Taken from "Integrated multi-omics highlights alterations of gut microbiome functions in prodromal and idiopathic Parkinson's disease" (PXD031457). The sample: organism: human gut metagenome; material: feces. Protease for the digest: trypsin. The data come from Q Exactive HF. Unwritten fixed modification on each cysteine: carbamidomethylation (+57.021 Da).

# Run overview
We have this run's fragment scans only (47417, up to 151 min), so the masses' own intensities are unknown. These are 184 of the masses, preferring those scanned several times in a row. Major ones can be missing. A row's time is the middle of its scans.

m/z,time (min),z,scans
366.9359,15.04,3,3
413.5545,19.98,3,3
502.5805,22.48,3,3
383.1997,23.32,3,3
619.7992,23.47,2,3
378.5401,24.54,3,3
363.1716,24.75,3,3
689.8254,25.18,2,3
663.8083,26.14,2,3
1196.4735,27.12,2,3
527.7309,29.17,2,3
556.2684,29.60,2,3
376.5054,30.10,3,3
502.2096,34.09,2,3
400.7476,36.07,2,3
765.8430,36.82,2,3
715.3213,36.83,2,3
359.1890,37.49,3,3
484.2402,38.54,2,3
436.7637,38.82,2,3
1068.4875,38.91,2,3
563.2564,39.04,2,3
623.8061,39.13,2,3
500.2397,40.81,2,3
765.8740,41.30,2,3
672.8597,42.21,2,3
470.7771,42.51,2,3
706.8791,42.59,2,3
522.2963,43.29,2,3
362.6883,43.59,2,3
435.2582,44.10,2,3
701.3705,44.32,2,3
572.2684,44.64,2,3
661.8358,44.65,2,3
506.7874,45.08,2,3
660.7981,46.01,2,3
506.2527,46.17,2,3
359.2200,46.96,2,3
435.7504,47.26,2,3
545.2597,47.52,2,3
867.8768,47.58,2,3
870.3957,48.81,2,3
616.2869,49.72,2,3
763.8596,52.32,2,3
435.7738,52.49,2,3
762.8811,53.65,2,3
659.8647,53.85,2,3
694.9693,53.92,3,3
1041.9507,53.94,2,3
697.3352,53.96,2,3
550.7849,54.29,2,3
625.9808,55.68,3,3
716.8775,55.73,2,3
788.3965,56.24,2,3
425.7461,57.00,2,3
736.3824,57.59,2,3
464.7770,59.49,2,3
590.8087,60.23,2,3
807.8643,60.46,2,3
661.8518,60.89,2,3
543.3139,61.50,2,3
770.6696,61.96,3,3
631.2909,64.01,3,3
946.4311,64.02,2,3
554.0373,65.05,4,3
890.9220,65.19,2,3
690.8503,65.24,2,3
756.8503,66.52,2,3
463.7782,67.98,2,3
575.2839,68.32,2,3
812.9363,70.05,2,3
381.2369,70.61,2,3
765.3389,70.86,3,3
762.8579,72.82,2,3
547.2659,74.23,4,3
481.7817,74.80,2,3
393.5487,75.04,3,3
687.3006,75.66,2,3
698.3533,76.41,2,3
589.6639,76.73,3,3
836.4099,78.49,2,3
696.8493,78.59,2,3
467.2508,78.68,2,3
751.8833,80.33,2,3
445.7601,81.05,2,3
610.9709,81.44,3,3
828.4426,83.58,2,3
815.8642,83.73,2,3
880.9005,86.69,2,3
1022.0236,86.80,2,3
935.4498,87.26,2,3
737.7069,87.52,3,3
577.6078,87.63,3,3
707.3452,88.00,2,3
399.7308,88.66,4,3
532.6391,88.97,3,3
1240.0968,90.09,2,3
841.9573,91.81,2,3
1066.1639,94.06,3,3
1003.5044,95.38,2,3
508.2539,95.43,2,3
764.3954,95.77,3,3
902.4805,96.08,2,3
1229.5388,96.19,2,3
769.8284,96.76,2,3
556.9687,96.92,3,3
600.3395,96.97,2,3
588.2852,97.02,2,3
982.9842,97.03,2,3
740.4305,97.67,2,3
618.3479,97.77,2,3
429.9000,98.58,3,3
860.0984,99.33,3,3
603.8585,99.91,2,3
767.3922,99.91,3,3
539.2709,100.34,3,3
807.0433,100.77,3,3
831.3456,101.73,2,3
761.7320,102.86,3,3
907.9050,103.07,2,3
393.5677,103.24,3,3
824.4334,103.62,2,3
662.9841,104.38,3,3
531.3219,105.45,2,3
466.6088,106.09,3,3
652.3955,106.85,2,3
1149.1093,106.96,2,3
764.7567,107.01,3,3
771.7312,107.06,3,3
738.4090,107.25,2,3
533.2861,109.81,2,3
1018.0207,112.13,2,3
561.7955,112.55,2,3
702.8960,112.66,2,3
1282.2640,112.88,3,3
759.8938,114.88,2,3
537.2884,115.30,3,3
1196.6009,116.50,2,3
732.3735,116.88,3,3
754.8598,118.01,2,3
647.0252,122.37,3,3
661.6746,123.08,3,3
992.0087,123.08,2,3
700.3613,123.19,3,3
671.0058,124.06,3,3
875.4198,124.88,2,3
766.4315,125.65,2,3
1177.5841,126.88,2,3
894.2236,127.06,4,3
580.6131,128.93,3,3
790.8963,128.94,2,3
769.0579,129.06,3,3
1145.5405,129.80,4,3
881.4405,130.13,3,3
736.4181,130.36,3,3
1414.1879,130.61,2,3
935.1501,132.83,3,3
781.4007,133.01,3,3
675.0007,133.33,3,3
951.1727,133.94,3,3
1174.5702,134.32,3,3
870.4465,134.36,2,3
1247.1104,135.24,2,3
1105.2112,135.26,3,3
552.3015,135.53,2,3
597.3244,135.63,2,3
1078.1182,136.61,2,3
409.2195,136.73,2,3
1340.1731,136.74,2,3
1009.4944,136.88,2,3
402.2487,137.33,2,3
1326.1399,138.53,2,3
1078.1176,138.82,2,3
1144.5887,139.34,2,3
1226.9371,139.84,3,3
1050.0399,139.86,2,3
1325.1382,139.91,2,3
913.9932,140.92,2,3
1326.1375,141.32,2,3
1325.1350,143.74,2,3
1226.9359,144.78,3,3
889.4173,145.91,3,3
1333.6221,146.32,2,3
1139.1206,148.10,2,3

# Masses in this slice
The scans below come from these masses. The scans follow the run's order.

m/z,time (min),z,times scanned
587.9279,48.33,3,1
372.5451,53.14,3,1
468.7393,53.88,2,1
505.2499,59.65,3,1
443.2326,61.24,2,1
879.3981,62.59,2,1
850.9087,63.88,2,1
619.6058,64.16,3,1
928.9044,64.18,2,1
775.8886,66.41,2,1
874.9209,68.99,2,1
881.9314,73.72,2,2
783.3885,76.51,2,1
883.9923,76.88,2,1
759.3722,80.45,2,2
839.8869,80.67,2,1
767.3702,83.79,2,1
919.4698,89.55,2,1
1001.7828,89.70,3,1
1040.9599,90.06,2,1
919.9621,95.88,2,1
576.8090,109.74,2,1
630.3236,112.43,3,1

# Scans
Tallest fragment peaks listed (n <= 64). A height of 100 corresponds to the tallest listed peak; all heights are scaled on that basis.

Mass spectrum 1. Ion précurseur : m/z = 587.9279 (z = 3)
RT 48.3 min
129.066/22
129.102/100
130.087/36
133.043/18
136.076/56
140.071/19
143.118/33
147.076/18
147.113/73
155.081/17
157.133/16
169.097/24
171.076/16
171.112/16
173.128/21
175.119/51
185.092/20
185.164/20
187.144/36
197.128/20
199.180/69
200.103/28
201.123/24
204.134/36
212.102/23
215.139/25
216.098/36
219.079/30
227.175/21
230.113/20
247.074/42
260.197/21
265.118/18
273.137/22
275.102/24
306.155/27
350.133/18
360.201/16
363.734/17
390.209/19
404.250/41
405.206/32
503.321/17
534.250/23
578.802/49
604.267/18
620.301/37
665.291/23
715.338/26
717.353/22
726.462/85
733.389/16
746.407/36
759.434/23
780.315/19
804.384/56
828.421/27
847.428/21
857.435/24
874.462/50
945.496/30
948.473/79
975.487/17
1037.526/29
Ranking: {"FPAHLQQCDMESNGK": 0.90}
Fragment ions:
129.066/22 none
129.102/100 y1-H2O
130.087/36 y1-NH3
133.043/18 Imm-C(cam)
136.076/56 none
140.071/19 none
143.118/33 none
147.076/18 none
147.113/73 y1
155.081/17 none
157.133/16 none
169.097/24 none
171.076/16 none
171.112/16 none
173.128/21 none
175.119/51 none
185.092/20 none
185.164/20 none
187.144/36 none
197.128/20 none
199.180/69 none
200.103/28 none
201.123/24 none
204.134/36 y2
212.102/23 none
215.139/25 none
216.098/36 none
219.079/30 none
227.175/21 none
230.113/20 none
247.074/42 none
260.197/21 none
265.118/18 none
273.137/22 none
275.102/24 none
306.155/27 none
350.133/18 none
360.201/16 none
363.734/17 none
390.209/19 none
404.250/41 none
405.206/32 y4
503.321/17 none
534.250/23 y5
578.802/49 none
604.267/18 none
620.301/37 none
665.291/23 y6
715.338/26 none
717.353/22 none
726.462/85 none
733.389/16 none
746.407/36 none
759.434/23 none
780.315/19 y7
804.384/56 none
828.421/27 none
847.428/21 none
857.435/24 none
874.462/50 none
945.496/30 none
948.473/79 none
975.487/17 none
1037.526/29 none

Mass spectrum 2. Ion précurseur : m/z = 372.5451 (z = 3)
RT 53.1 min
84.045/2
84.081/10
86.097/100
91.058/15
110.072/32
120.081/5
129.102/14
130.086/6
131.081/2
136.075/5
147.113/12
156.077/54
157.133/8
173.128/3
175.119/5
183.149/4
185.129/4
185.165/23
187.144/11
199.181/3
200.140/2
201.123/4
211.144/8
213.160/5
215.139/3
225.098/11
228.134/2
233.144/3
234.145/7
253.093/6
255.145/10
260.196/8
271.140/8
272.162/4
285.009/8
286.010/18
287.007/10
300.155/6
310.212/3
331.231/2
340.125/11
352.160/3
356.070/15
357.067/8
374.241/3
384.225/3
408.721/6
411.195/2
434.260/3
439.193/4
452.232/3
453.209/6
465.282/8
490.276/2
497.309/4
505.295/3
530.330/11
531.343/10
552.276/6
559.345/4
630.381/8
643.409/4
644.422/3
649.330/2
Ranking: {"VLSHDVPLVH": 0.99}
Fragment ions:
84.045/2 none
84.081/10 none
86.097/100 Imm-L/I
91.058/15 none
110.072/32 Imm-H
120.081/5 none
129.102/14 none
130.086/6 none
131.081/2 none
136.075/5 none
147.113/12 none
156.077/54 y1
157.133/8 none
173.128/3 internal LS-CO
175.119/5 none
183.149/4 internal PL-CO
185.129/4 none
185.165/23 a2
187.144/11 none
199.181/3 none
200.140/2 none
201.123/4 internal LS
211.144/8 internal PL
213.160/5 b2
215.139/3 none
225.098/11 internal SH
228.134/2 none
233.144/3 y4++
234.145/7 none
253.093/6 internal HD
255.145/10 y2
260.196/8 none
271.140/8 none
272.162/4 none
285.009/8 none
286.010/18 none
287.007/10 none
300.155/6 none
310.212/3 internal VPL
331.231/2 none
340.125/11 internal SHD
352.160/3 internal HDV
356.070/15 none
357.067/8 none
374.241/3 none
384.225/3 none
408.721/6 y7++
411.195/2 none
434.260/3 none
439.193/4 internal SHDV
452.232/3 y8++
453.209/6 internal LSHD
465.282/8 y4
490.276/2 none
497.309/4 none
505.295/3 none
530.330/11 none
531.343/10 none
552.276/6 b5
559.345/4 none
630.381/8 none
643.409/4 none
644.422/3 none
649.330/2 none

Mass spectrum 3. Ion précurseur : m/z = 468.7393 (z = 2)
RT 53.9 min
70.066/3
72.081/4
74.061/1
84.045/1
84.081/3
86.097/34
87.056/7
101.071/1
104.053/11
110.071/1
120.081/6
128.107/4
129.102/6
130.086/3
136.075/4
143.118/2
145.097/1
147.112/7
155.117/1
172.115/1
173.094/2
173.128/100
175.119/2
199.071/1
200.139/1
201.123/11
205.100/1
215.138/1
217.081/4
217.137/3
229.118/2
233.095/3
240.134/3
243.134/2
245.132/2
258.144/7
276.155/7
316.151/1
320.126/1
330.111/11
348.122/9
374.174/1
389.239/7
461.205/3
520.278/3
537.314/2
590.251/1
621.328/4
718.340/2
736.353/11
Ranking: {"SLDTMLEK": 0.99}
Fragment ions:
70.066/3 none
72.081/4 none
74.061/1 Imm-T
84.045/1 Imm-E-H2O
84.081/3 Imm-K-NH3
86.097/34 Imm-L/I
87.056/7 none
101.071/1 none
104.053/11 Imm-M
110.071/1 none
120.081/6 none
128.107/4 none
129.102/6 y1-H2O
130.086/3 y1-NH3
136.075/4 none
143.118/2 none
145.097/1 none
147.112/7 y1
155.117/1 none
172.115/1 none
173.094/2 none
173.128/100 a2
175.119/2 none
199.071/1 internal DT-H2O
200.139/1 none
201.123/11 b2
205.100/1 internal TM-CO
215.138/1 internal LE-CO
217.081/4 internal DT
217.137/3 internal ML-CO
229.118/2 internal LD
233.095/3 internal TM
240.134/3 none
243.134/2 internal LE
245.132/2 internal ML
258.144/7 y2-H2O
276.155/7 y2
316.151/1 b3
320.126/1 none
330.111/11 internal DTM-H2O
348.122/9 internal DTM
374.174/1 internal MLE
389.239/7 y3
461.205/3 internal LDTM
520.278/3 y4
537.314/2 none
590.251/1 none
621.328/4 y5
718.340/2 y6-H2O
736.353/11 y6

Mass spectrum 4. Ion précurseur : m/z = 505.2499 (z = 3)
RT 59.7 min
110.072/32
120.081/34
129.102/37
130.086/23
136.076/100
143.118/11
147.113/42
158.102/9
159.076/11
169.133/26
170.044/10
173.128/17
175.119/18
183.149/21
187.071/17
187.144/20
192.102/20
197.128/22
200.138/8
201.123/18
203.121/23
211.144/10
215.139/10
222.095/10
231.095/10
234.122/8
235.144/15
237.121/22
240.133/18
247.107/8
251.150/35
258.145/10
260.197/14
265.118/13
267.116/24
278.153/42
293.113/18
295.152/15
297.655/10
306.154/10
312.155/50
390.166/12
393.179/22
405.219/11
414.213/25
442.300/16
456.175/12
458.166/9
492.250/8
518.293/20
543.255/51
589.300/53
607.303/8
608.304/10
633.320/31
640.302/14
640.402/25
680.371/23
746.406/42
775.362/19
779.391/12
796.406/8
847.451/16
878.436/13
Ranking: {"LHYEPVGEPVDMK": 0.99}
Fragment ions:
110.072/32 Imm-H
120.081/34 none
129.102/37 y1-H2O
130.086/23 y1-NH3
136.076/100 Imm-Y
143.118/11 none
147.113/42 y1
158.102/9 none
159.076/11 none
169.133/26 none
170.044/10 none
173.128/17 none
175.119/18 none
183.149/21 none
187.071/17 none
187.144/20 none
192.102/20 none
197.128/22 none
200.138/8 none
201.123/18 none
203.121/23 none
211.144/10 none
215.139/10 none
222.095/10 none
231.095/10 none
234.122/8 none
235.144/15 none
237.121/22 none
240.133/18 none
247.107/8 none
251.150/35 b2
258.145/10 none
260.197/14 none
265.118/13 none
267.116/24 none
278.153/42 y2
293.113/18 none
295.152/15 y5++
297.655/10 none
306.154/10 none
312.155/50 internal PVD
390.166/12 internal YEP
393.179/22 y3
405.219/11 none
414.213/25 b3
442.300/16 none
456.175/12 none
458.166/9 none
492.250/8 y4
518.293/20 none
543.255/51 b4
589.300/53 y5
607.303/8 none
608.304/10 none
633.320/31 none
640.302/14 b5
640.402/25 none
680.371/23 none
746.406/42 none
775.362/19 y7
779.391/12 none
796.406/8 none
847.451/16 none
878.436/13 none

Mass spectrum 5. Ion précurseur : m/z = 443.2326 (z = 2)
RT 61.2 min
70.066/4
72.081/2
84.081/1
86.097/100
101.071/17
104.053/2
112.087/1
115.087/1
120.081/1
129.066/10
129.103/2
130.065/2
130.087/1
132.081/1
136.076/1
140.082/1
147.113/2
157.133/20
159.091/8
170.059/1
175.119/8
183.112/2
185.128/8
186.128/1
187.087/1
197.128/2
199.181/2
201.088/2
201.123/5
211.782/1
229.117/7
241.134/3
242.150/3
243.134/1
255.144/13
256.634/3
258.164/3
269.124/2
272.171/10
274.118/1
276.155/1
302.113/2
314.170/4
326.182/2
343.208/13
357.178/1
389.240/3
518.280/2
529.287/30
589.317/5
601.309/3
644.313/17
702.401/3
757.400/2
Ranking: {"GALDWAPR": 0.99}
Fragment ions:
70.066/4 Imm-P
72.081/2 none
84.081/1 none
86.097/100 Imm-L/I
101.071/17 a2
104.053/2 none
112.087/1 Imm-R-NH3
115.087/1 none
120.081/1 none
129.066/10 b2
129.103/2 none
130.065/2 none
130.087/1 none
132.081/1 none
136.076/1 none
140.082/1 none
147.113/2 none
157.133/20 internal AL-CO
159.091/8 Imm-W
170.059/1 none
175.119/8 y1
183.112/2 none
185.128/8 internal AL
186.128/1 none
187.087/1 none
197.128/2 none
199.181/2 none
201.088/2 none
201.123/5 internal LD-CO
211.782/1 none
229.117/7 internal LD
241.134/3 none
242.150/3 b3
243.134/1 none
255.144/13 y2-NH3
256.634/3 y4-NH3++
258.164/3 none
269.124/2 none
272.171/10 y2
274.118/1 internal DW-CO
276.155/1 none
302.113/2 internal DW
314.170/4 none
326.182/2 y3-NH3
343.208/13 y3
357.178/1 b4
389.240/3 none
518.280/2 none
529.287/30 y4
589.317/5 none
601.309/3 none
644.313/17 y5
702.401/3 none
757.400/2 y6

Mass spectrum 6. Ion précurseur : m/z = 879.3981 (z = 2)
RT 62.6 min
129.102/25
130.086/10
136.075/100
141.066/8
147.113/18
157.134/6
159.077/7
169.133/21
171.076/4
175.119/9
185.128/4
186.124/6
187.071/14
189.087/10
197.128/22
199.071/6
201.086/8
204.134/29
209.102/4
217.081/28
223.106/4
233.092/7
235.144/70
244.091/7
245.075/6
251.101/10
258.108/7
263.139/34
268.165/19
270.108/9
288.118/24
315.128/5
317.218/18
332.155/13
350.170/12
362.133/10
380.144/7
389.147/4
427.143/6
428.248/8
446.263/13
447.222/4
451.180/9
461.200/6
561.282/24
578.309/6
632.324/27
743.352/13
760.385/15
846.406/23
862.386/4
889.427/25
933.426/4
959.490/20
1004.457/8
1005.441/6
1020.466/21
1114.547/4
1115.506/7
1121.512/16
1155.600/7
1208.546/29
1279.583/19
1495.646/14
Ranking: {"VYSEASTMEQADELGK": 0.99}
Fragment ions:
129.102/25 y1-H2O
130.086/10 y1-NH3
136.075/100 Imm-Y
141.066/8 internal AS-H2O
147.113/18 y1
157.134/6 none
159.077/7 internal AS
169.133/21 none
171.076/4 internal ST-H2O
175.119/9 none
185.128/4 none
186.124/6 y2-H2O
187.071/14 internal AD
189.087/10 internal ST
197.128/22 none
199.071/6 internal SE-H2O
201.086/8 internal EA
204.134/29 y2
209.102/4 none
217.081/28 internal SE
223.106/4 internal YS-CO
233.092/7 internal YS-H2O
235.144/70 a2
244.091/7 none
245.075/6 internal DE
251.101/10 internal YS
258.108/7 internal EQ
263.139/34 b2
268.165/19 none
270.108/9 internal SEA-H2O
288.118/24 internal SEA
315.128/5 internal QAD
317.218/18 y3
332.155/13 none
350.170/12 b3
362.133/10 internal YSE-H2O
380.144/7 internal YSE
389.147/4 internal MEQ
427.143/6 none
428.248/8 y4-H2O
446.263/13 y4
447.222/4 none
451.180/9 internal YSEA
461.200/6 b4-H2O
561.282/24 y5
578.309/6 none
632.324/27 y6
743.352/13 y7-NH3
760.385/15 y7
846.406/23 none
862.386/4 none
889.427/25 y8
933.426/4 none
959.490/20 none
1004.457/8 none
1005.441/6 none
1020.466/21 y9
1114.547/4 none
1115.506/7 none
1121.512/16 y10
1155.600/7 none
1208.546/29 y11
1279.583/19 y12
1495.646/14 y14

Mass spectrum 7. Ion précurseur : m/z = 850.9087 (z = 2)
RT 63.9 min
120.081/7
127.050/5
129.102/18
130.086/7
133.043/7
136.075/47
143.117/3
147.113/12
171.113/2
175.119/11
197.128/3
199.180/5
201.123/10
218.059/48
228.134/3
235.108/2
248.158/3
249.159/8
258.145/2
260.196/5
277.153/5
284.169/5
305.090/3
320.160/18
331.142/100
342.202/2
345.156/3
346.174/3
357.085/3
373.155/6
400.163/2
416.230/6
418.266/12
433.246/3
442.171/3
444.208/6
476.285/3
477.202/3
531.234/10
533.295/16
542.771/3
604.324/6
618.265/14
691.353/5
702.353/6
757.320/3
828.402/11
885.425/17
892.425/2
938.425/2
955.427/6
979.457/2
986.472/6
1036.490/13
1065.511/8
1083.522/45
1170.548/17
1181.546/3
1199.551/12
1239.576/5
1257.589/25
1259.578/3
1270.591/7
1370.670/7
Ranking: {"CGLLSSPTGPLSSCHK": 0.99}
Fragment ions:
120.081/7 none
127.050/5 none
129.102/18 y1-H2O
130.086/7 y1-NH3
133.043/7 a1
136.075/47 none
143.117/3 internal GL-CO
147.113/12 y1
171.113/2 internal GL
175.119/11 none
197.128/3 none
199.180/5 none
201.123/10 internal LS
218.059/48 b2
228.134/3 none
235.108/2 none
248.158/3 none
249.159/8 none
258.145/2 none
260.196/5 none
277.153/5 none
284.169/5 y2
305.090/3 none
320.160/18 none
331.142/100 b3
342.202/2 none
345.156/3 none
346.174/3 none
357.085/3 none
373.155/6 none
400.163/2 none
416.230/6 none
418.266/12 none
433.246/3 none
442.171/3 none
444.208/6 none
476.285/3 none
477.202/3 none
531.234/10 y4
533.295/16 none
542.771/3 none
604.324/6 none
618.265/14 y5
691.353/5 none
702.353/6 none
757.320/3 none
828.402/11 y7
885.425/17 y8
892.425/2 none
938.425/2 none
955.427/6 none
979.457/2 none
986.472/6 y9
1036.490/13 none
1065.511/8 y10-H2O
1083.522/45 y10
1170.548/17 y11
1181.546/3 none
1199.551/12 none
1239.576/5 y12-H2O
1257.589/25 none
1259.578/3 none
1270.591/7 none
1370.670/7 y13

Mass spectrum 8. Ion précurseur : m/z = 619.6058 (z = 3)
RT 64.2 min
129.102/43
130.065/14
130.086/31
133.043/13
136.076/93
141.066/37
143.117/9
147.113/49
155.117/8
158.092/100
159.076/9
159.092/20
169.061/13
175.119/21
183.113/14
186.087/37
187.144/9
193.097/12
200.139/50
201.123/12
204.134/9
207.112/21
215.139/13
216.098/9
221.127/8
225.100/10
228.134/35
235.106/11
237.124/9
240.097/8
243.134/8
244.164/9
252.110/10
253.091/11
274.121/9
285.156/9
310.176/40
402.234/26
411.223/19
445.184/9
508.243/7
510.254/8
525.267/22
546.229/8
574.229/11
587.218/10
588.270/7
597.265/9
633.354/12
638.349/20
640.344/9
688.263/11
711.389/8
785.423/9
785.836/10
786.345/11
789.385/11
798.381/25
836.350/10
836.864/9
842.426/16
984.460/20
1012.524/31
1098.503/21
Ranking: {"NATGYDHNWCLNTYK": 0.99}
Fragment ions:
129.102/43 y1-H2O
130.065/14 none
130.086/31 y1-NH3
133.043/13 Imm-C(cam)
136.076/93 Imm-Y
141.066/37 internal TG-H2O
143.117/9 none
147.113/49 y1
155.117/8 none
158.092/100 a2
159.076/9 internal TG
159.092/20 Imm-W
169.061/13 b2-NH3
175.119/21 none
183.113/14 none
186.087/37 b2
187.144/9 none
193.097/12 none
200.139/50 internal LN-CO
201.123/12 none
204.134/9 none
207.112/21 none
215.139/13 none
216.098/9 internal NT
221.127/8 none
225.100/10 internal DH-CO
228.134/35 internal LN
235.106/11 none
237.124/9 none
240.097/8 none
243.134/8 none
244.164/9 none
252.110/10 internal HN
253.091/11 internal DH
274.121/9 internal CL
285.156/9 none
310.176/40 y2
402.234/26 none
411.223/19 y3
445.184/9 none
508.243/7 y4-NH3
510.254/8 none
525.267/22 y4
546.229/8 none
574.229/11 none
587.218/10 none
588.270/7 none
597.265/9 none
633.354/12 none
638.349/20 y5
640.344/9 none
688.263/11 none
711.389/8 none
785.423/9 none
785.836/10 y12++
786.345/11 none
789.385/11 none
798.381/25 y6
836.350/10 none
836.864/9 none
842.426/16 none
984.460/20 y7
1012.524/31 none
1098.503/21 y8

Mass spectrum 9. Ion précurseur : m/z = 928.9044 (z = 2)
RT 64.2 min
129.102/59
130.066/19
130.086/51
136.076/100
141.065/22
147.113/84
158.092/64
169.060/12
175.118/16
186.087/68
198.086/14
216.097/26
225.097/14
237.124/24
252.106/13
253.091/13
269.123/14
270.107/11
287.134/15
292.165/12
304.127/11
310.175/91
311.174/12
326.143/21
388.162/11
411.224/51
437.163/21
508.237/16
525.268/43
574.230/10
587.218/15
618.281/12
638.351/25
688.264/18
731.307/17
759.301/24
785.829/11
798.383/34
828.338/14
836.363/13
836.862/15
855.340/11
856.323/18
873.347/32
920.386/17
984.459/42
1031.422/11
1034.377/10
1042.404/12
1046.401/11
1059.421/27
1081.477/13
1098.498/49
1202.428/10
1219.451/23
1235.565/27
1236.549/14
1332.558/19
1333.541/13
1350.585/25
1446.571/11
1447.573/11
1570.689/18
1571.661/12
Same neutral mass as scan 8, at another charge and at about the same time. Recurring here: scan 8's y2, y3, y4, y5, y6, y7, y8 and y12++.
Ranking: {"NATGYDHNWCLNTYK": 0.99}
Fragment ions:
129.102/59 y1-H2O
130.066/19 none
130.086/51 y1-NH3
136.076/100 Imm-Y
141.065/22 none
147.113/84 y1
158.092/64 a2
169.060/12 b2-NH3
175.118/16 none
186.087/68 b2
198.086/14 internal NT-H2O
216.097/26 internal NT
225.097/14 internal DH-CO
237.124/24 none
252.106/13 none
253.091/13 internal DH
269.123/14 b3-H2O
270.107/11 b3-NH3
287.134/15 b3
292.165/12 y2-H2O
304.127/11 none
310.175/91 y2
311.174/12 none
326.143/21 b4-H2O
388.162/11 internal CLN
411.224/51 y3
437.163/21 internal TGYD
508.237/16 y4-NH3
525.268/43 y4
574.230/10 none
587.218/15 none
618.281/12 y9++
638.351/25 y5
688.264/18 none
731.307/17 a7
759.301/24 b7
785.829/11 y12++
798.383/34 y6
828.338/14 none
836.363/13 y13++
836.862/15 y13++ 13C
855.340/11 b8-H2O
856.323/18 b8-NH3
873.347/32 b8
920.386/17 precursor-NH3++
984.459/42 y7
1031.422/11 none
1034.377/10 none
1042.404/12 b9-NH3
1046.401/11 none
1059.421/27 b9
1081.477/13 y8-NH3
1098.498/49 y8
1202.428/10 b10-NH3
1219.451/23 b10
1235.565/27 y9
1236.549/14 none
1332.558/19 b11
1333.541/13 y10-NH3
1350.585/25 y10
1446.571/11 b12
1447.573/11 b12 13C
1570.689/18 y12
1571.661/12 none

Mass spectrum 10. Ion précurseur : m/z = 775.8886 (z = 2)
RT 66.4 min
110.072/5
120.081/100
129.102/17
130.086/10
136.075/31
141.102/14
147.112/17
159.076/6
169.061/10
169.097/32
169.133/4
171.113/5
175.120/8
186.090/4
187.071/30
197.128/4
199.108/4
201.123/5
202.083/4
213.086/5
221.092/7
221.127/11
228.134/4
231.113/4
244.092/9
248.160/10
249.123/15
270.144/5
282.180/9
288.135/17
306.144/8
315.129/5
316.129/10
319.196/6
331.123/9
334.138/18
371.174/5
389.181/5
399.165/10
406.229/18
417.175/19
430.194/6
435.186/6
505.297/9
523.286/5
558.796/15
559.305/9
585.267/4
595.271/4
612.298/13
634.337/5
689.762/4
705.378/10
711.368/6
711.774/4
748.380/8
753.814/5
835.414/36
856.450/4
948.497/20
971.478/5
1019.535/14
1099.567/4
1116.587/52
Ranking: {"EGFTPAISNEVSATK": 0.99}
Fragment ions:
110.072/5 none
120.081/100 Imm-F
129.102/17 y1-H2O
130.086/10 y1-NH3
136.075/31 none
141.102/14 internal PA-CO
147.112/17 y1
159.076/6 a2
169.061/10 b2-H2O
169.097/32 internal PA
169.133/4 none
171.113/5 internal TP-CO
175.120/8 none
186.090/4 none
187.071/30 b2
197.128/4 none
199.108/4 internal TP
201.123/5 internal IS
202.083/4 internal SN
213.086/5 none
221.092/7 none
221.127/11 internal FT-CO
228.134/4 none
231.113/4 internal FT-H2O
244.092/9 internal NE
248.160/10 y2
249.123/15 internal FT
270.144/5 internal TPA
282.180/9 internal PAI
288.135/17 none
306.144/8 a3
315.129/5 none
316.129/10 b3-H2O
319.196/6 y3
331.123/9 internal SNE
334.138/18 b3
371.174/5 none
389.181/5 none
399.165/10 none
406.229/18 y4
417.175/19 b4-H2O
430.194/6 internal SNEV
435.186/6 b4
505.297/9 y5
523.286/5 none
558.796/15 y11++
559.305/9 none
585.267/4 b6-H2O
595.271/4 none
612.298/13 internal PAISNE
634.337/5 y6
689.762/4 none
705.378/10 none
711.368/6 y14++
711.774/4 none
748.380/8 y7
753.814/5 none
835.414/36 y8
856.450/4 none
948.497/20 y9
971.478/5 none
1019.535/14 y10
1099.567/4 y11-NH3
1116.587/52 y11

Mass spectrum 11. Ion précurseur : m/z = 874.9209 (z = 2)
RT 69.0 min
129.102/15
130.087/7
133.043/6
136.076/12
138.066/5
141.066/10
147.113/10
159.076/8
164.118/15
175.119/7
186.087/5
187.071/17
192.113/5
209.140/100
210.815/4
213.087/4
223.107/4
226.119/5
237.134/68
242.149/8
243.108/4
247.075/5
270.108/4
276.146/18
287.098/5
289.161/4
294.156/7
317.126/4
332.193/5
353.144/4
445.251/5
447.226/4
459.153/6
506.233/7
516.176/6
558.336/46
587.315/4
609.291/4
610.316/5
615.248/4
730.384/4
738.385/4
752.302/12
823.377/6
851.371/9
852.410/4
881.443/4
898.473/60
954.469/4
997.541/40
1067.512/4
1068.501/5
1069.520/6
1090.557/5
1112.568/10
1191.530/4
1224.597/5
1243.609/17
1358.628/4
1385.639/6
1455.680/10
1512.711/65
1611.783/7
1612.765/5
Ranking: {"HVGPDMDVPAGDIGVGGR": 0.99}
Fragment ions:
129.102/15 none
130.087/7 none
133.043/6 none
136.076/12 none
138.066/5 none
141.066/10 none
147.113/10 none
159.076/8 none
164.118/15 none
175.119/7 y1
186.087/5 none
187.071/17 none
192.113/5 none
209.140/100 a2
210.815/4 none
213.087/4 internal PD
223.107/4 none
226.119/5 internal PAG
237.134/68 b2
242.149/8 none
243.108/4 none
247.075/5 internal DM
270.108/4 internal GPD
276.146/18 b3-H2O
287.098/5 none
289.161/4 y3
294.156/7 b3
317.126/4 none
332.193/5 none
353.144/4 none
445.251/5 y5
447.226/4 none
459.153/6 internal PDMD
506.233/7 b5
516.176/6 none
558.336/46 y6
587.315/4 none
609.291/4 none
610.316/5 none
615.248/4 none
730.384/4 y8
738.385/4 none
752.302/12 b7
823.377/6 a8
851.371/9 b8
852.410/4 none
881.443/4 y10-NH3
898.473/60 y10
954.469/4 none
997.541/40 y11
1067.512/4 none
1068.501/5 none
1069.520/6 none
1090.557/5 none
1112.568/10 y12
1191.530/4 none
1224.597/5 none
1243.609/17 y13
1358.628/4 y14
1385.639/6 none
1455.680/10 y15
1512.711/65 y16
1611.783/7 y17
1612.765/5 none

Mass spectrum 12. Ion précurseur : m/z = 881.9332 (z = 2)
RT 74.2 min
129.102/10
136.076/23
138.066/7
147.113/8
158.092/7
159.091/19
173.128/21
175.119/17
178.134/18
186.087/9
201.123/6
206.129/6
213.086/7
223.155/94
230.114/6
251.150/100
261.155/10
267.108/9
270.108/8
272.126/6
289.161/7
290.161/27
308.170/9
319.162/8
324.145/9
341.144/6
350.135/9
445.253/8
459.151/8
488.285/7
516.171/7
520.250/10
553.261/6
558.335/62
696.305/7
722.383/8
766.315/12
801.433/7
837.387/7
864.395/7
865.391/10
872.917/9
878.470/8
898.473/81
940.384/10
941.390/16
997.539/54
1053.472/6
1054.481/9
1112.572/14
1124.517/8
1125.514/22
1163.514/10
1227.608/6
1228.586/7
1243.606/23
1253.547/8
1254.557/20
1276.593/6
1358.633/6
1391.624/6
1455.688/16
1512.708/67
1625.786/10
Ranking: none found

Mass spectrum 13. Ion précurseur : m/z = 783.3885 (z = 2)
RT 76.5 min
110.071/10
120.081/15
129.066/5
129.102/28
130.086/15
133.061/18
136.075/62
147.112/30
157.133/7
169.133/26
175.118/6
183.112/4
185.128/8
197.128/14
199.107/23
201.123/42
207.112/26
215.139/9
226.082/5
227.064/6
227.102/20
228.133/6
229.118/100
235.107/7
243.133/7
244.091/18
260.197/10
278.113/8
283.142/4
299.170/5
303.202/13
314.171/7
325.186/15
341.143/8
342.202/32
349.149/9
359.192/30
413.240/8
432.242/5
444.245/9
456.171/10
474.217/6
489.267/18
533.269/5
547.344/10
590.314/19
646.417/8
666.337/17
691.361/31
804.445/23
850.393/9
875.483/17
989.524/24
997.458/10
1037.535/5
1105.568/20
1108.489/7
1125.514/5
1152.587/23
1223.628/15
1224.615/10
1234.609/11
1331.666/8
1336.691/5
Ranking: {"AYPENDTEVSSLLK": 0.99}
Fragment ions:
110.071/10 none
120.081/15 none
129.066/5 none
129.102/28 y1-H2O
130.086/15 y1-NH3
133.061/18 none
136.075/62 Imm-Y
147.112/30 y1
157.133/7 none
169.133/26 none
175.118/6 none
183.112/4 none
185.128/8 none
197.128/14 none
199.107/23 none
201.123/42 none
207.112/26 a2
215.139/9 none
226.082/5 none
227.064/6 none
227.102/20 none
228.133/6 none
229.118/100 none
235.107/7 b2
243.133/7 none
244.091/18 none
260.197/10 y2
278.113/8 none
283.142/4 none
299.170/5 none
303.202/13 none
314.171/7 none
325.186/15 none
341.143/8 internal PEN
342.202/32 none
349.149/9 none
359.192/30 none
413.240/8 none
432.242/5 none
444.245/9 none
456.171/10 internal PEND
474.217/6 none
489.267/18 none
533.269/5 none
547.344/10 y5
590.314/19 none
646.417/8 y6
666.337/17 y12++
691.361/31 none
804.445/23 none
850.393/9 none
875.483/17 none
989.524/24 none
997.458/10 none
1037.535/5 none
1105.568/20 y10
1108.489/7 none
1125.514/5 none
1152.587/23 none
1223.628/15 none
1224.615/10 none
1234.609/11 y11
1331.666/8 y12
1336.691/5 none
Likely interfering peptide: VELAYNALTTGEGVK (2+), giving b2 229.118, y3 303.202, b3 342.202, b4 413.240, y4 432.242, y5 489.267, y6 590.314, y7 691.361, y8 804.445, y9 875.483, y10 989.524, y11 1152.587, y12 1223.628

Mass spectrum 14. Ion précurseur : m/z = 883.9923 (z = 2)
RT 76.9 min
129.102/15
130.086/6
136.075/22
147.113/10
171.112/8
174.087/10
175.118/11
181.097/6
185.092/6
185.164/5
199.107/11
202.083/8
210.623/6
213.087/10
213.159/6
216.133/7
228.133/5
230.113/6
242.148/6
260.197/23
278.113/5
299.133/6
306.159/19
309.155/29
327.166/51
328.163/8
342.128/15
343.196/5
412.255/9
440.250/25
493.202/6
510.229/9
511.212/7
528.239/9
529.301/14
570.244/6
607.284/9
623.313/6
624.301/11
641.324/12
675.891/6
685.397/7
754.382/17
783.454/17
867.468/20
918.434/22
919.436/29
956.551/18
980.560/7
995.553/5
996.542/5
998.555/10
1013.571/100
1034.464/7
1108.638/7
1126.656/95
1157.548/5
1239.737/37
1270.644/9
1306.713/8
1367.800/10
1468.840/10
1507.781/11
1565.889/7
Ranking: {"NSPTQIIGGTIRPGDLK": 0.99}
Fragment ions:
129.102/15 y1-H2O
130.086/6 y1-NH3
136.075/22 none
147.113/10 y1
171.112/8 internal IG
174.087/10 a2
175.118/11 none
181.097/6 internal PT-H2O
185.092/6 internal SP
185.164/5 none
199.107/11 internal PT
202.083/8 b2
210.623/6 none
213.087/10 none
213.159/6 none
216.133/7 none
228.133/5 internal IGG
230.113/6 internal TQ
242.148/6 internal QI
260.197/23 y2
278.113/5 none
299.133/6 b3
306.159/19 none
309.155/29 internal PTQ-H2O
327.166/51 internal PTQ
328.163/8 none
342.128/15 none
343.196/5 internal TQI
412.255/9 internal QIIG
440.250/25 internal PTQI
493.202/6 none
510.229/9 b5-H2O
511.212/7 b5-NH3
528.239/9 b5
529.301/14 y5
570.244/6 none
607.284/9 none
623.313/6 b6-H2O
624.301/11 b6-NH3
641.324/12 b6
675.891/6 y13-NH3++
685.397/7 y6
754.382/17 none
783.454/17 y15++
867.468/20 none
918.434/22 none
919.436/29 none
956.551/18 y9
980.560/7 none
995.553/5 y10-H2O
996.542/5 y10-NH3
998.555/10 none
1013.571/100 y10
1034.464/7 none
1108.638/7 y11-H2O
1126.656/95 y11
1157.548/5 none
1239.737/37 y12
1270.644/9 none
1306.713/8 none
1367.800/10 y13
1468.840/10 y14
1507.781/11 b15
1565.889/7 y15

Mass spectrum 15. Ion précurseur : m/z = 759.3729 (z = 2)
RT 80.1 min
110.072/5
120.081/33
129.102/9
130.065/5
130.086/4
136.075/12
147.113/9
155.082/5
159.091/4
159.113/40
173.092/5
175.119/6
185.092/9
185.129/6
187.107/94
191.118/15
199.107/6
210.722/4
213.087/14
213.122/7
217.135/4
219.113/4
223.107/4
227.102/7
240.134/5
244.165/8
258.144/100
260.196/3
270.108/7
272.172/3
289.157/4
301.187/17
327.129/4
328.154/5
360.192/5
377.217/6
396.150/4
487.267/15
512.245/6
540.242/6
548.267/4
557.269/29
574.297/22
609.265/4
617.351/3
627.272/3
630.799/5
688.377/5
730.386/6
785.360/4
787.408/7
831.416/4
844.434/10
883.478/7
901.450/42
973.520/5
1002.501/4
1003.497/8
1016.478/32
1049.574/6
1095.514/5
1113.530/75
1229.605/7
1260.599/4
Ranking: {"SVAFPDGGGGVSWGPK": 0.99}
Fragment ions:
110.072/5 none
120.081/33 Imm-F
129.102/9 y1-H2O
130.065/5 none
130.086/4 y1-NH3
136.075/12 none
147.113/9 y1
155.082/5 internal GP
159.091/4 Imm-W
159.113/40 a2
173.092/5 none
175.119/6 none
185.092/9 internal PD-CO
185.129/6 none
187.107/94 b2
191.118/15 internal AF-CO
199.107/6 none
210.722/4 none
213.087/14 internal PD
213.122/7 none
217.135/4 none
219.113/4 internal AF
223.107/4 none
227.102/7 none
240.134/5 b3-H2O
244.165/8 y2
258.144/100 b3
260.196/3 none
270.108/7 internal PDG
272.172/3 none
289.157/4 none
301.187/17 y3
327.129/4 internal PDGG
328.154/5 none
360.192/5 none
377.217/6 none
396.150/4 none
487.267/15 y4
512.245/6 none
540.242/6 none
548.267/4 y12-H2O++
557.269/29 y12++
574.297/22 y5
609.265/4 none
617.351/3 none
627.272/3 none
630.799/5 y13++
688.377/5 none
730.386/6 y7
785.360/4 none
787.408/7 y8
831.416/4 none
844.434/10 y9
883.478/7 none
901.450/42 y10
973.520/5 none
1002.501/4 none
1003.497/8 none
1016.478/32 y11
1049.574/6 none
1095.514/5 y12-H2O
1113.530/75 y12
1229.605/7 none
1260.599/4 y13

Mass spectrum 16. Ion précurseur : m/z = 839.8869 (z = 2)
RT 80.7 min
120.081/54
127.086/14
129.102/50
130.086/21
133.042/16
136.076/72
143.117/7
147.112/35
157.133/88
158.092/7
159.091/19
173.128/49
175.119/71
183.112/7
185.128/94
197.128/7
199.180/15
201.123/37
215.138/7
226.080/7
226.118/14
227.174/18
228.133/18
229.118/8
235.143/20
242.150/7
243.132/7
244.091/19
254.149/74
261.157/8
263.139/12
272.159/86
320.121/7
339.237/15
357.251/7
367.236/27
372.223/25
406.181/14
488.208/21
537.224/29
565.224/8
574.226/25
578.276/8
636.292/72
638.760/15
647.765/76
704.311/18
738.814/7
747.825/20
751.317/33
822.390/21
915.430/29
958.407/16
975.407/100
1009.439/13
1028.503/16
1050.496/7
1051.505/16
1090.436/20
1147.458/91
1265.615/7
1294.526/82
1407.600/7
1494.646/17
Ranking: {"ALSIFGDHSDVMACR": 0.99}
Fragment ions:
120.081/54 Imm-F
127.086/14 none
129.102/50 none
130.086/21 none
133.042/16 Imm-C(cam)
136.076/72 none
143.117/7 none
147.112/35 none
157.133/88 a2
158.092/7 y1-NH3
159.091/19 none
173.128/49 internal LS-CO
175.119/71 y1
183.112/7 internal LS-H2O
185.128/94 b2
197.128/7 none
199.180/15 none
201.123/37 internal LS
215.138/7 none
226.080/7 none
226.118/14 none
227.174/18 none
228.133/18 none
229.118/8 none
235.143/20 none
242.150/7 none
243.132/7 none
244.091/19 none
254.149/74 b3-H2O
261.157/8 internal IF
263.139/12 none
272.159/86 b3
320.121/7 internal FGD
339.237/15 none
357.251/7 none
367.236/27 b4-H2O
372.223/25 none
406.181/14 y3
488.208/21 y8++
537.224/29 y4
565.224/8 y10-H2O++
574.226/25 y10++
578.276/8 none
636.292/72 y5
638.760/15 y11-H2O++
647.765/76 y11++
704.311/18 y12++
738.814/7 y13-H2O++
747.825/20 y13++
751.317/33 y6
822.390/21 none
915.430/29 none
958.407/16 none
975.407/100 y8
1009.439/13 none
1028.503/16 none
1050.496/7 none
1051.505/16 none
1090.436/20 y9
1147.458/91 y10
1265.615/7 none
1294.526/82 y11
1407.600/7 y12
1494.646/17 y13

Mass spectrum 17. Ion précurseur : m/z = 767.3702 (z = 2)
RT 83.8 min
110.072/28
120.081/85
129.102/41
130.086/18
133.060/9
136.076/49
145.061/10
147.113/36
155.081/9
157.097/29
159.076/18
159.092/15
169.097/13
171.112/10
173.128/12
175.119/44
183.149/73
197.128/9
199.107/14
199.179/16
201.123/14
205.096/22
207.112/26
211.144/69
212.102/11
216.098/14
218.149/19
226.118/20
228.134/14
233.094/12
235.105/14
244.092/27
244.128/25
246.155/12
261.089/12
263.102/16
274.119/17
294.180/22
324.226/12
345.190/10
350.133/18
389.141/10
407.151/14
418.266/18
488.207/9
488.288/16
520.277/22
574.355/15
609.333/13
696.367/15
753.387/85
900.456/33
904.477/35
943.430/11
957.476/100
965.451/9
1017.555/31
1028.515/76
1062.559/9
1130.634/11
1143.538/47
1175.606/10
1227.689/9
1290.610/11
Ranking: {"VGSFDAGFGSSYLAR": 0.99}
Fragment ions:
110.072/28 none
120.081/85 Imm-F
129.102/41 a2
130.086/18 none
133.060/9 none
136.076/49 Imm-Y
145.061/10 internal GS
147.113/36 none
155.081/9 none
157.097/29 b2
159.076/18 none
159.092/15 none
169.097/13 none
171.112/10 none
173.128/12 none
175.119/44 y1
183.149/73 none
197.128/9 none
199.107/14 none
199.179/16 none
201.123/14 none
205.096/22 internal GF
207.112/26 internal SF-CO
211.144/69 none
212.102/11 none
216.098/14 none
218.149/19 none
226.118/20 b3-H2O
228.134/14 none
233.094/12 none
235.105/14 internal SF
244.092/27 internal DAG
244.128/25 b3
246.155/12 y2
261.089/12 none
263.102/16 internal FD
274.119/17 none
294.180/22 none
324.226/12 none
345.190/10 none
350.133/18 internal SFD
389.141/10 none
407.151/14 none
418.266/18 none
488.207/9 b5-H2O
488.288/16 none
520.277/22 none
574.355/15 none
609.333/13 y5
696.367/15 y6
753.387/85 y7
900.456/33 y8
904.477/35 none
943.430/11 none
957.476/100 y9
965.451/9 none
1017.555/31 none
1028.515/76 y10
1062.559/9 none
1130.634/11 none
1143.538/47 y11
1175.606/10 none
1227.689/9 none
1290.610/11 y12

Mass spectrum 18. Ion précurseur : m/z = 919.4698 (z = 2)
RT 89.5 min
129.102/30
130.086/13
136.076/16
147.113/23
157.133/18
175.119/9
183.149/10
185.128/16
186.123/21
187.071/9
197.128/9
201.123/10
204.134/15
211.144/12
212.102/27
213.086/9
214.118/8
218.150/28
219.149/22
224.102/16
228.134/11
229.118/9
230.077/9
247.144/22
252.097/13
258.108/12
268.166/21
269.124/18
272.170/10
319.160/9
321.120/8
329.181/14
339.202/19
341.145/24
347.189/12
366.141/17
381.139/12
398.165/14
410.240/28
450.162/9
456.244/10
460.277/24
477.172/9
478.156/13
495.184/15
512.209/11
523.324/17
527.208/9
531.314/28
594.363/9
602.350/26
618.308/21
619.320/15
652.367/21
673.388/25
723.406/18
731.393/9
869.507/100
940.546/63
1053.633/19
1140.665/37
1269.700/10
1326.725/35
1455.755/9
Ranking: {"NGPNEGESLAPVAAALEAK": 0.98}
Fragment ions:
129.102/30 y1-H2O
130.086/13 y1-NH3
136.076/16 none
147.113/23 y1
157.133/18 internal LA-CO
175.119/9 none
183.149/10 none
185.128/16 internal LA
186.123/21 none
187.071/9 internal EG
197.128/9 internal PV
201.123/10 y2-NH3
204.134/15 none
211.144/12 none
212.102/27 internal PN
213.086/9 none
214.118/8 internal AAA
218.150/28 y2
219.149/22 none
224.102/16 none
228.134/11 none
229.118/9 none
230.077/9 none
247.144/22 none
252.097/13 b3-NH3
258.108/12 none
268.166/21 internal APV
269.124/18 b3
272.170/10 none
319.160/9 none
321.120/8 none
329.181/14 y3-H2O
339.202/19 internal APVA
341.145/24 internal PNE
347.189/12 y3
366.141/17 b4-NH3
381.139/12 none
398.165/14 internal GPNE
410.240/28 internal PVAAA
450.162/9 none
456.244/10 none
460.277/24 y4
477.172/9 none
478.156/13 none
495.184/15 b5-NH3
512.209/11 b5
523.324/17 internal PVAAAL
527.208/9 internal PNEGE
531.314/28 y5
594.363/9 none
602.350/26 y6
618.308/21 none
619.320/15 none
652.367/21 none
673.388/25 y7
723.406/18 none
731.393/9 none
869.507/100 y9
940.546/63 y10
1053.633/19 y11
1140.665/37 y12
1269.700/10 y13
1326.725/35 y14
1455.755/9 y15

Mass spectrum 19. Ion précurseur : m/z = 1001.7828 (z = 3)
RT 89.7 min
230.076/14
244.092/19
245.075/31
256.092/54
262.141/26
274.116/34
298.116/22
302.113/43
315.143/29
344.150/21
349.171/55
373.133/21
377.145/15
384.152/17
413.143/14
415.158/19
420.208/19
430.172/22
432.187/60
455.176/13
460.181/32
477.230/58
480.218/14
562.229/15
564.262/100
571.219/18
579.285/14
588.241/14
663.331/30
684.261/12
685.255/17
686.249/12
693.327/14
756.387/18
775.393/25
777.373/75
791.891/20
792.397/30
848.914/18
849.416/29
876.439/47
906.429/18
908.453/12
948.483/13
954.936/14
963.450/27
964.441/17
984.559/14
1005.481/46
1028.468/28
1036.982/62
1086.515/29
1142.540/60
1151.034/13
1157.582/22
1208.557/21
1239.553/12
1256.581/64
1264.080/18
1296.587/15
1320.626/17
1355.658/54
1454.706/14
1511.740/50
Ranking: {"GTDWQDEVFNDNAGVVNHEVNVSGASDK": 0.99}
Fragment ions:
230.076/14 internal ND
244.092/19 internal QD
245.075/31 internal DE
256.092/54 b3-H2O
262.141/26 y2
274.116/34 internal DW-CO
298.116/22 none
302.113/43 internal DW
315.143/29 internal WQ
344.150/21 none
349.171/55 y3
373.133/21 internal QDE
377.145/15 internal FND
384.152/17 none
413.143/14 none
415.158/19 internal NDNA
420.208/19 y4
430.172/22 internal DWQ
432.187/60 a4
455.176/13 none
460.181/32 b4
477.230/58 y5
480.218/14 internal VNHE
562.229/15 none
564.262/100 y6
571.219/18 b5-NH3
579.285/14 none
588.241/14 b5
663.331/30 y7
684.261/12 none
685.255/17 b6-H2O
686.249/12 none
693.327/14 none
756.387/18 none
775.393/25 none
777.373/75 y8
791.891/20 y16++
792.397/30 y16++ 13C
848.914/18 y17++
849.416/29 y17++ 13C
876.439/47 y9
906.429/18 y18++
908.453/12 none
948.483/13 none
954.936/14 y19-NH3++
963.450/27 y19++
964.441/17 none
984.559/14 none
1005.481/46 y10
1028.468/28 y20-NH3++
1036.982/62 y20++
1086.515/29 y21++
1142.540/60 y11
1151.034/13 y22++
1157.582/22 none
1208.557/21 y23++
1239.553/12 y12-NH3
1256.581/64 y12
1264.080/18 none
1296.587/15 none
1320.626/17 none
1355.658/54 y13
1454.706/14 y14
1511.740/50 y15

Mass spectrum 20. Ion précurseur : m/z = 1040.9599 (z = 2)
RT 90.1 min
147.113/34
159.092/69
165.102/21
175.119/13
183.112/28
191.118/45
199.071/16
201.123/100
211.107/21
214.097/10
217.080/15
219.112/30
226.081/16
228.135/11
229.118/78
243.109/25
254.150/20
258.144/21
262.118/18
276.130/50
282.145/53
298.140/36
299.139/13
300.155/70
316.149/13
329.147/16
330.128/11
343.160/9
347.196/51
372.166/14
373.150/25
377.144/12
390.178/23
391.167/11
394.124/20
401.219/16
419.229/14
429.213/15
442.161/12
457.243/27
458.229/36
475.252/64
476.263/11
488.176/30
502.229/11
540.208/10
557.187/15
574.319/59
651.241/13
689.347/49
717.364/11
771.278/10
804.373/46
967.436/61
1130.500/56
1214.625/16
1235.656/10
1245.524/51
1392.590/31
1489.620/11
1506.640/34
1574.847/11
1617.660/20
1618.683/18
Ranking: {"EVAFQNFDYYDDVQAEK": 0.99}
Fragment ions:
147.113/34 y1
159.092/69 none
165.102/21 none
175.119/13 none
183.112/28 none
191.118/45 internal AF-CO
199.071/16 none
201.123/100 a2
211.107/21 b2-H2O
214.097/10 none
217.080/15 none
219.112/30 internal AF
226.081/16 none
228.135/11 internal VQ
229.118/78 b2
243.109/25 internal QN
254.150/20 none
258.144/21 y2-H2O
262.118/18 internal NF
276.130/50 none
282.145/53 b3-H2O
298.140/36 none
299.139/13 none
300.155/70 b3
316.149/13 none
329.147/16 internal QAE
330.128/11 internal DDV
343.160/9 internal DVQ
347.196/51 y3
372.166/14 none
373.150/25 none
377.144/12 internal NFD
390.178/23 internal FQN
391.167/11 none
394.124/20 internal YDD
401.219/16 none
419.229/14 none
429.213/15 b4-H2O
442.161/12 internal DYY
457.243/27 y4-H2O
458.229/36 y4-NH3
475.252/64 y4
476.263/11 none
488.176/30 none
502.229/11 none
540.208/10 internal NFDY
557.187/15 internal DYYD
574.319/59 y5
651.241/13 none
689.347/49 y6
717.364/11 none
771.278/10 none
804.373/46 y7
967.436/61 y8
1130.500/56 y9
1214.625/16 none
1235.656/10 none
1245.524/51 y10
1392.590/31 none
1489.620/11 none
1506.640/34 y12
1574.847/11 none
1617.660/20 y13-NH3
1618.683/18 none

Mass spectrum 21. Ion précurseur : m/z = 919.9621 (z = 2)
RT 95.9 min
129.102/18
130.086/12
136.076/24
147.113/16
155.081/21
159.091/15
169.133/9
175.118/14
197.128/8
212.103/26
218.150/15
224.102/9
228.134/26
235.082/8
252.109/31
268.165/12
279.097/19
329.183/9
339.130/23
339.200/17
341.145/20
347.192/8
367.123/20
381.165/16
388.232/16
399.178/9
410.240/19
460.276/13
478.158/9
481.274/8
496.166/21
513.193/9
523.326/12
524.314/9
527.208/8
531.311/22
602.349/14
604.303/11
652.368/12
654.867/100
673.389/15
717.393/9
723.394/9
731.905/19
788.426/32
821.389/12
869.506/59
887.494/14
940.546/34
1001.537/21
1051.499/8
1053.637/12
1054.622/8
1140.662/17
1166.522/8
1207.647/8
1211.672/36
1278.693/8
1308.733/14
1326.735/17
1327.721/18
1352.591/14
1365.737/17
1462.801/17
Against scan 18, the neutral mass is about 0.98 Da heavier. The peaks in common include scan 18's y5, y6, y7, y9, y10, y11, y12 and y14. Moved by the same mass: that scan's b5 to 513.193.
Ranking: {"N[Deamidated]GPNEGESLAPVAAALEAK": 0.80, "NGPN[Deamidated]EGESLAPVAAALEAK": 0.10}
Fragment ions for the first candidate:
129.102/18 y1-H2O
130.086/12 y1-NH3
136.076/24 none
147.113/16 y1
155.081/21 none
159.091/15 none
169.133/9 none
175.118/14 none
197.128/8 none
212.103/26 none
218.150/15 y2
224.102/9 none
228.134/26 none
235.082/8 none
252.109/31 none
268.165/12 internal APV
279.097/19 none
329.183/9 y3-H2O
339.130/23 none
339.200/17 internal APVA
341.145/20 internal PNE
347.192/8 y3
367.123/20 b4-NH3
381.165/16 none
388.232/16 none
399.178/9 none
410.240/19 internal PVAAA
460.276/13 y4
478.158/9 none
481.274/8 none
496.166/21 b5-NH3
513.193/9 b5
523.326/12 internal PVAAAL
524.314/9 none
527.208/8 internal PNEGE
531.311/22 y5
602.349/14 y6
604.303/11 none
652.368/12 none
654.867/100 y14-H2O++
673.389/15 y7
717.393/9 none
723.394/9 none
731.905/19 none
788.426/32 none
821.389/12 none
869.506/59 y9
887.494/14 none
940.546/34 y10
1001.537/21 none
1051.499/8 none
1053.637/12 y11
1054.622/8 none
1140.662/17 y12
1166.522/8 b12
1207.647/8 none
1211.672/36 none
1278.693/8 none
1308.733/14 none
1326.735/17 y14
1327.721/18 none
1352.591/14 none
1365.737/17 none
1462.801/17 none

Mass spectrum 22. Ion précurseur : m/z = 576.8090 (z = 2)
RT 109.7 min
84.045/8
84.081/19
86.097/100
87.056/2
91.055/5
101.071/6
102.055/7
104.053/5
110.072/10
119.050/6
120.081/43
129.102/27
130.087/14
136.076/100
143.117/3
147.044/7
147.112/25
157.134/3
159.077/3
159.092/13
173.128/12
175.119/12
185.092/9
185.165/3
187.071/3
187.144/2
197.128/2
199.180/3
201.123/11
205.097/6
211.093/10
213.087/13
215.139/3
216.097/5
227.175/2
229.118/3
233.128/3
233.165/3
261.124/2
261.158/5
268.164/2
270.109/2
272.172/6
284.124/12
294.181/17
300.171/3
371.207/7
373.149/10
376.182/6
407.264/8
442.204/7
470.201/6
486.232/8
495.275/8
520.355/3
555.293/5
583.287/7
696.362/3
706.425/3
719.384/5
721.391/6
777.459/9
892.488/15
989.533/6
Ranking: {"YPDAWLLFK": 0.99}
Fragment ions:
84.045/8 none
84.081/19 Imm-K-NH3
86.097/100 Imm-L/I
87.056/2 none
91.055/5 none
101.071/6 none
102.055/7 none
104.053/5 none
110.072/10 none
119.050/6 none
120.081/43 Imm-F
129.102/27 y1-H2O
130.087/14 y1-NH3
136.076/100 Imm-Y
143.117/3 none
147.044/7 none
147.112/25 y1
157.134/3 none
159.077/3 internal DA-CO
159.092/13 Imm-W
173.128/12 none
175.119/12 none
185.092/9 internal PD-CO
185.165/3 none
187.071/3 internal DA
187.144/2 none
197.128/2 none
199.180/3 internal LL-CO
201.123/11 none
205.097/6 none
211.093/10 none
213.087/13 internal PD
215.139/3 none
216.097/5 none
227.175/2 internal LL
229.118/3 none
233.128/3 a2
233.165/3 internal LF-CO
261.124/2 b2
261.158/5 internal LF
268.164/2 none
270.109/2 none
272.172/6 internal WL-CO
284.124/12 internal PDA
294.181/17 y2
300.171/3 internal WL
371.207/7 internal AWL
373.149/10 internal DAW
376.182/6 none
407.264/8 y3
442.204/7 none
470.201/6 internal PDAW
486.232/8 internal DAWL
495.275/8 y8++
520.355/3 none
555.293/5 none
583.287/7 internal PDAWL
696.362/3 none
706.425/3 y5
719.384/5 none
721.391/6 none
777.459/9 y6
892.488/15 y7
989.533/6 y8

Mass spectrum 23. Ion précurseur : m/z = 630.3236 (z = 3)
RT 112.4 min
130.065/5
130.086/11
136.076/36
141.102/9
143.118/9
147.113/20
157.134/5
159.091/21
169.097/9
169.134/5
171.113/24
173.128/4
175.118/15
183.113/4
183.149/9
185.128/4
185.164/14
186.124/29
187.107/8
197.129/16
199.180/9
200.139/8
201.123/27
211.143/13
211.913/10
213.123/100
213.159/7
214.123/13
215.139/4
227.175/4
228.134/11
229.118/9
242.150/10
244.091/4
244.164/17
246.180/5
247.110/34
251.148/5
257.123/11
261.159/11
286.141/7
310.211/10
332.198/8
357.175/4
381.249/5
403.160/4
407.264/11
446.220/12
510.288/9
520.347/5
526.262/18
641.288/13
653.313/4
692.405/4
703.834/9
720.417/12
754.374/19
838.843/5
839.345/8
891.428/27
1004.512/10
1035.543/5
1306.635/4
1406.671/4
Ranking: {"IGAQITDWLHLDYSTR": 0.99}
Fragment ions:
130.065/5 none
130.086/11 none
136.076/36 Imm-Y
141.102/9 none
143.118/9 a2
147.113/20 none
157.134/5 none
159.091/21 Imm-W
169.097/9 none
169.134/5 none
171.113/24 b2
173.128/4 none
175.118/15 y1
183.113/4 none
183.149/9 none
185.128/4 none
185.164/14 none
186.124/29 none
187.107/8 none
197.129/16 none
199.180/9 none
200.139/8 none
201.123/27 none
211.143/13 none
211.913/10 none
213.123/100 none
213.159/7 none
214.123/13 none
215.139/4 none
227.175/4 none
228.134/11 none
229.118/9 none
242.150/10 b3
244.091/4 none
244.164/17 none
246.180/5 none
247.110/34 none
251.148/5 none
257.123/11 internal GAQ
261.159/11 none
286.141/7 none
310.211/10 none
332.198/8 none
357.175/4 none
381.249/5 none
403.160/4 internal TDW
407.264/11 none
446.220/12 y7++
510.288/9 none
520.347/5 none
526.262/18 y4
641.288/13 y5
653.313/4 y10++
692.405/4 none
703.834/9 y11++
720.417/12 none
754.374/19 y6
838.843/5 none
839.345/8 none
891.428/27 y7
1004.512/10 y8
1035.543/5 none
1306.635/4 none
1406.671/4 y11

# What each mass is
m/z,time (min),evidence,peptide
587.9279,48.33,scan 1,FPAHLQQCDMESNGK
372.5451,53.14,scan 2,VLSHDVPLVH
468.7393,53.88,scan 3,SLDTMLEK
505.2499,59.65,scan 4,LHYEPVGEPVDMK
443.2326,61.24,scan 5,GALDWAPR
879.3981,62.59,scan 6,VYSEASTMEQADELGK
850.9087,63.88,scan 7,CGLLSSPTGPLSSCHK
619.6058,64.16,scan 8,NATGYDHNWCLNTYK
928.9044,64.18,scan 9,NATGYDHNWCLNTYK
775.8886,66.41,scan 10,EGFTPAISNEVSATK
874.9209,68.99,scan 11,HVGPDMDVPAGDIGVGGR
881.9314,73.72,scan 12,not assigned
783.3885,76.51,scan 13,AYPENDTEVSSLLK
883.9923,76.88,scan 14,NSPTQIIGGTIRPGDLK
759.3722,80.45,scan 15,SVAFPDGGGGVSWGPK
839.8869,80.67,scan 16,ALSIFGDHSDVMACR
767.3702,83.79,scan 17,VGSFDAGFGSSYLAR
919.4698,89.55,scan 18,NGPNEGESLAPVAAALEAK
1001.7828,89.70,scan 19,GTDWQDEVFNDNAGVVNHEVNVSGASDK
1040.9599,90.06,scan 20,EVAFQNFDYYDDVQAEK
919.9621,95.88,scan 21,N[Deamidated]GPNEGESLAPVAAALEAK (site uncertain)
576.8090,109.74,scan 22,YPDAWLLFK
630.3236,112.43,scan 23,IGAQITDWLHLDYSTR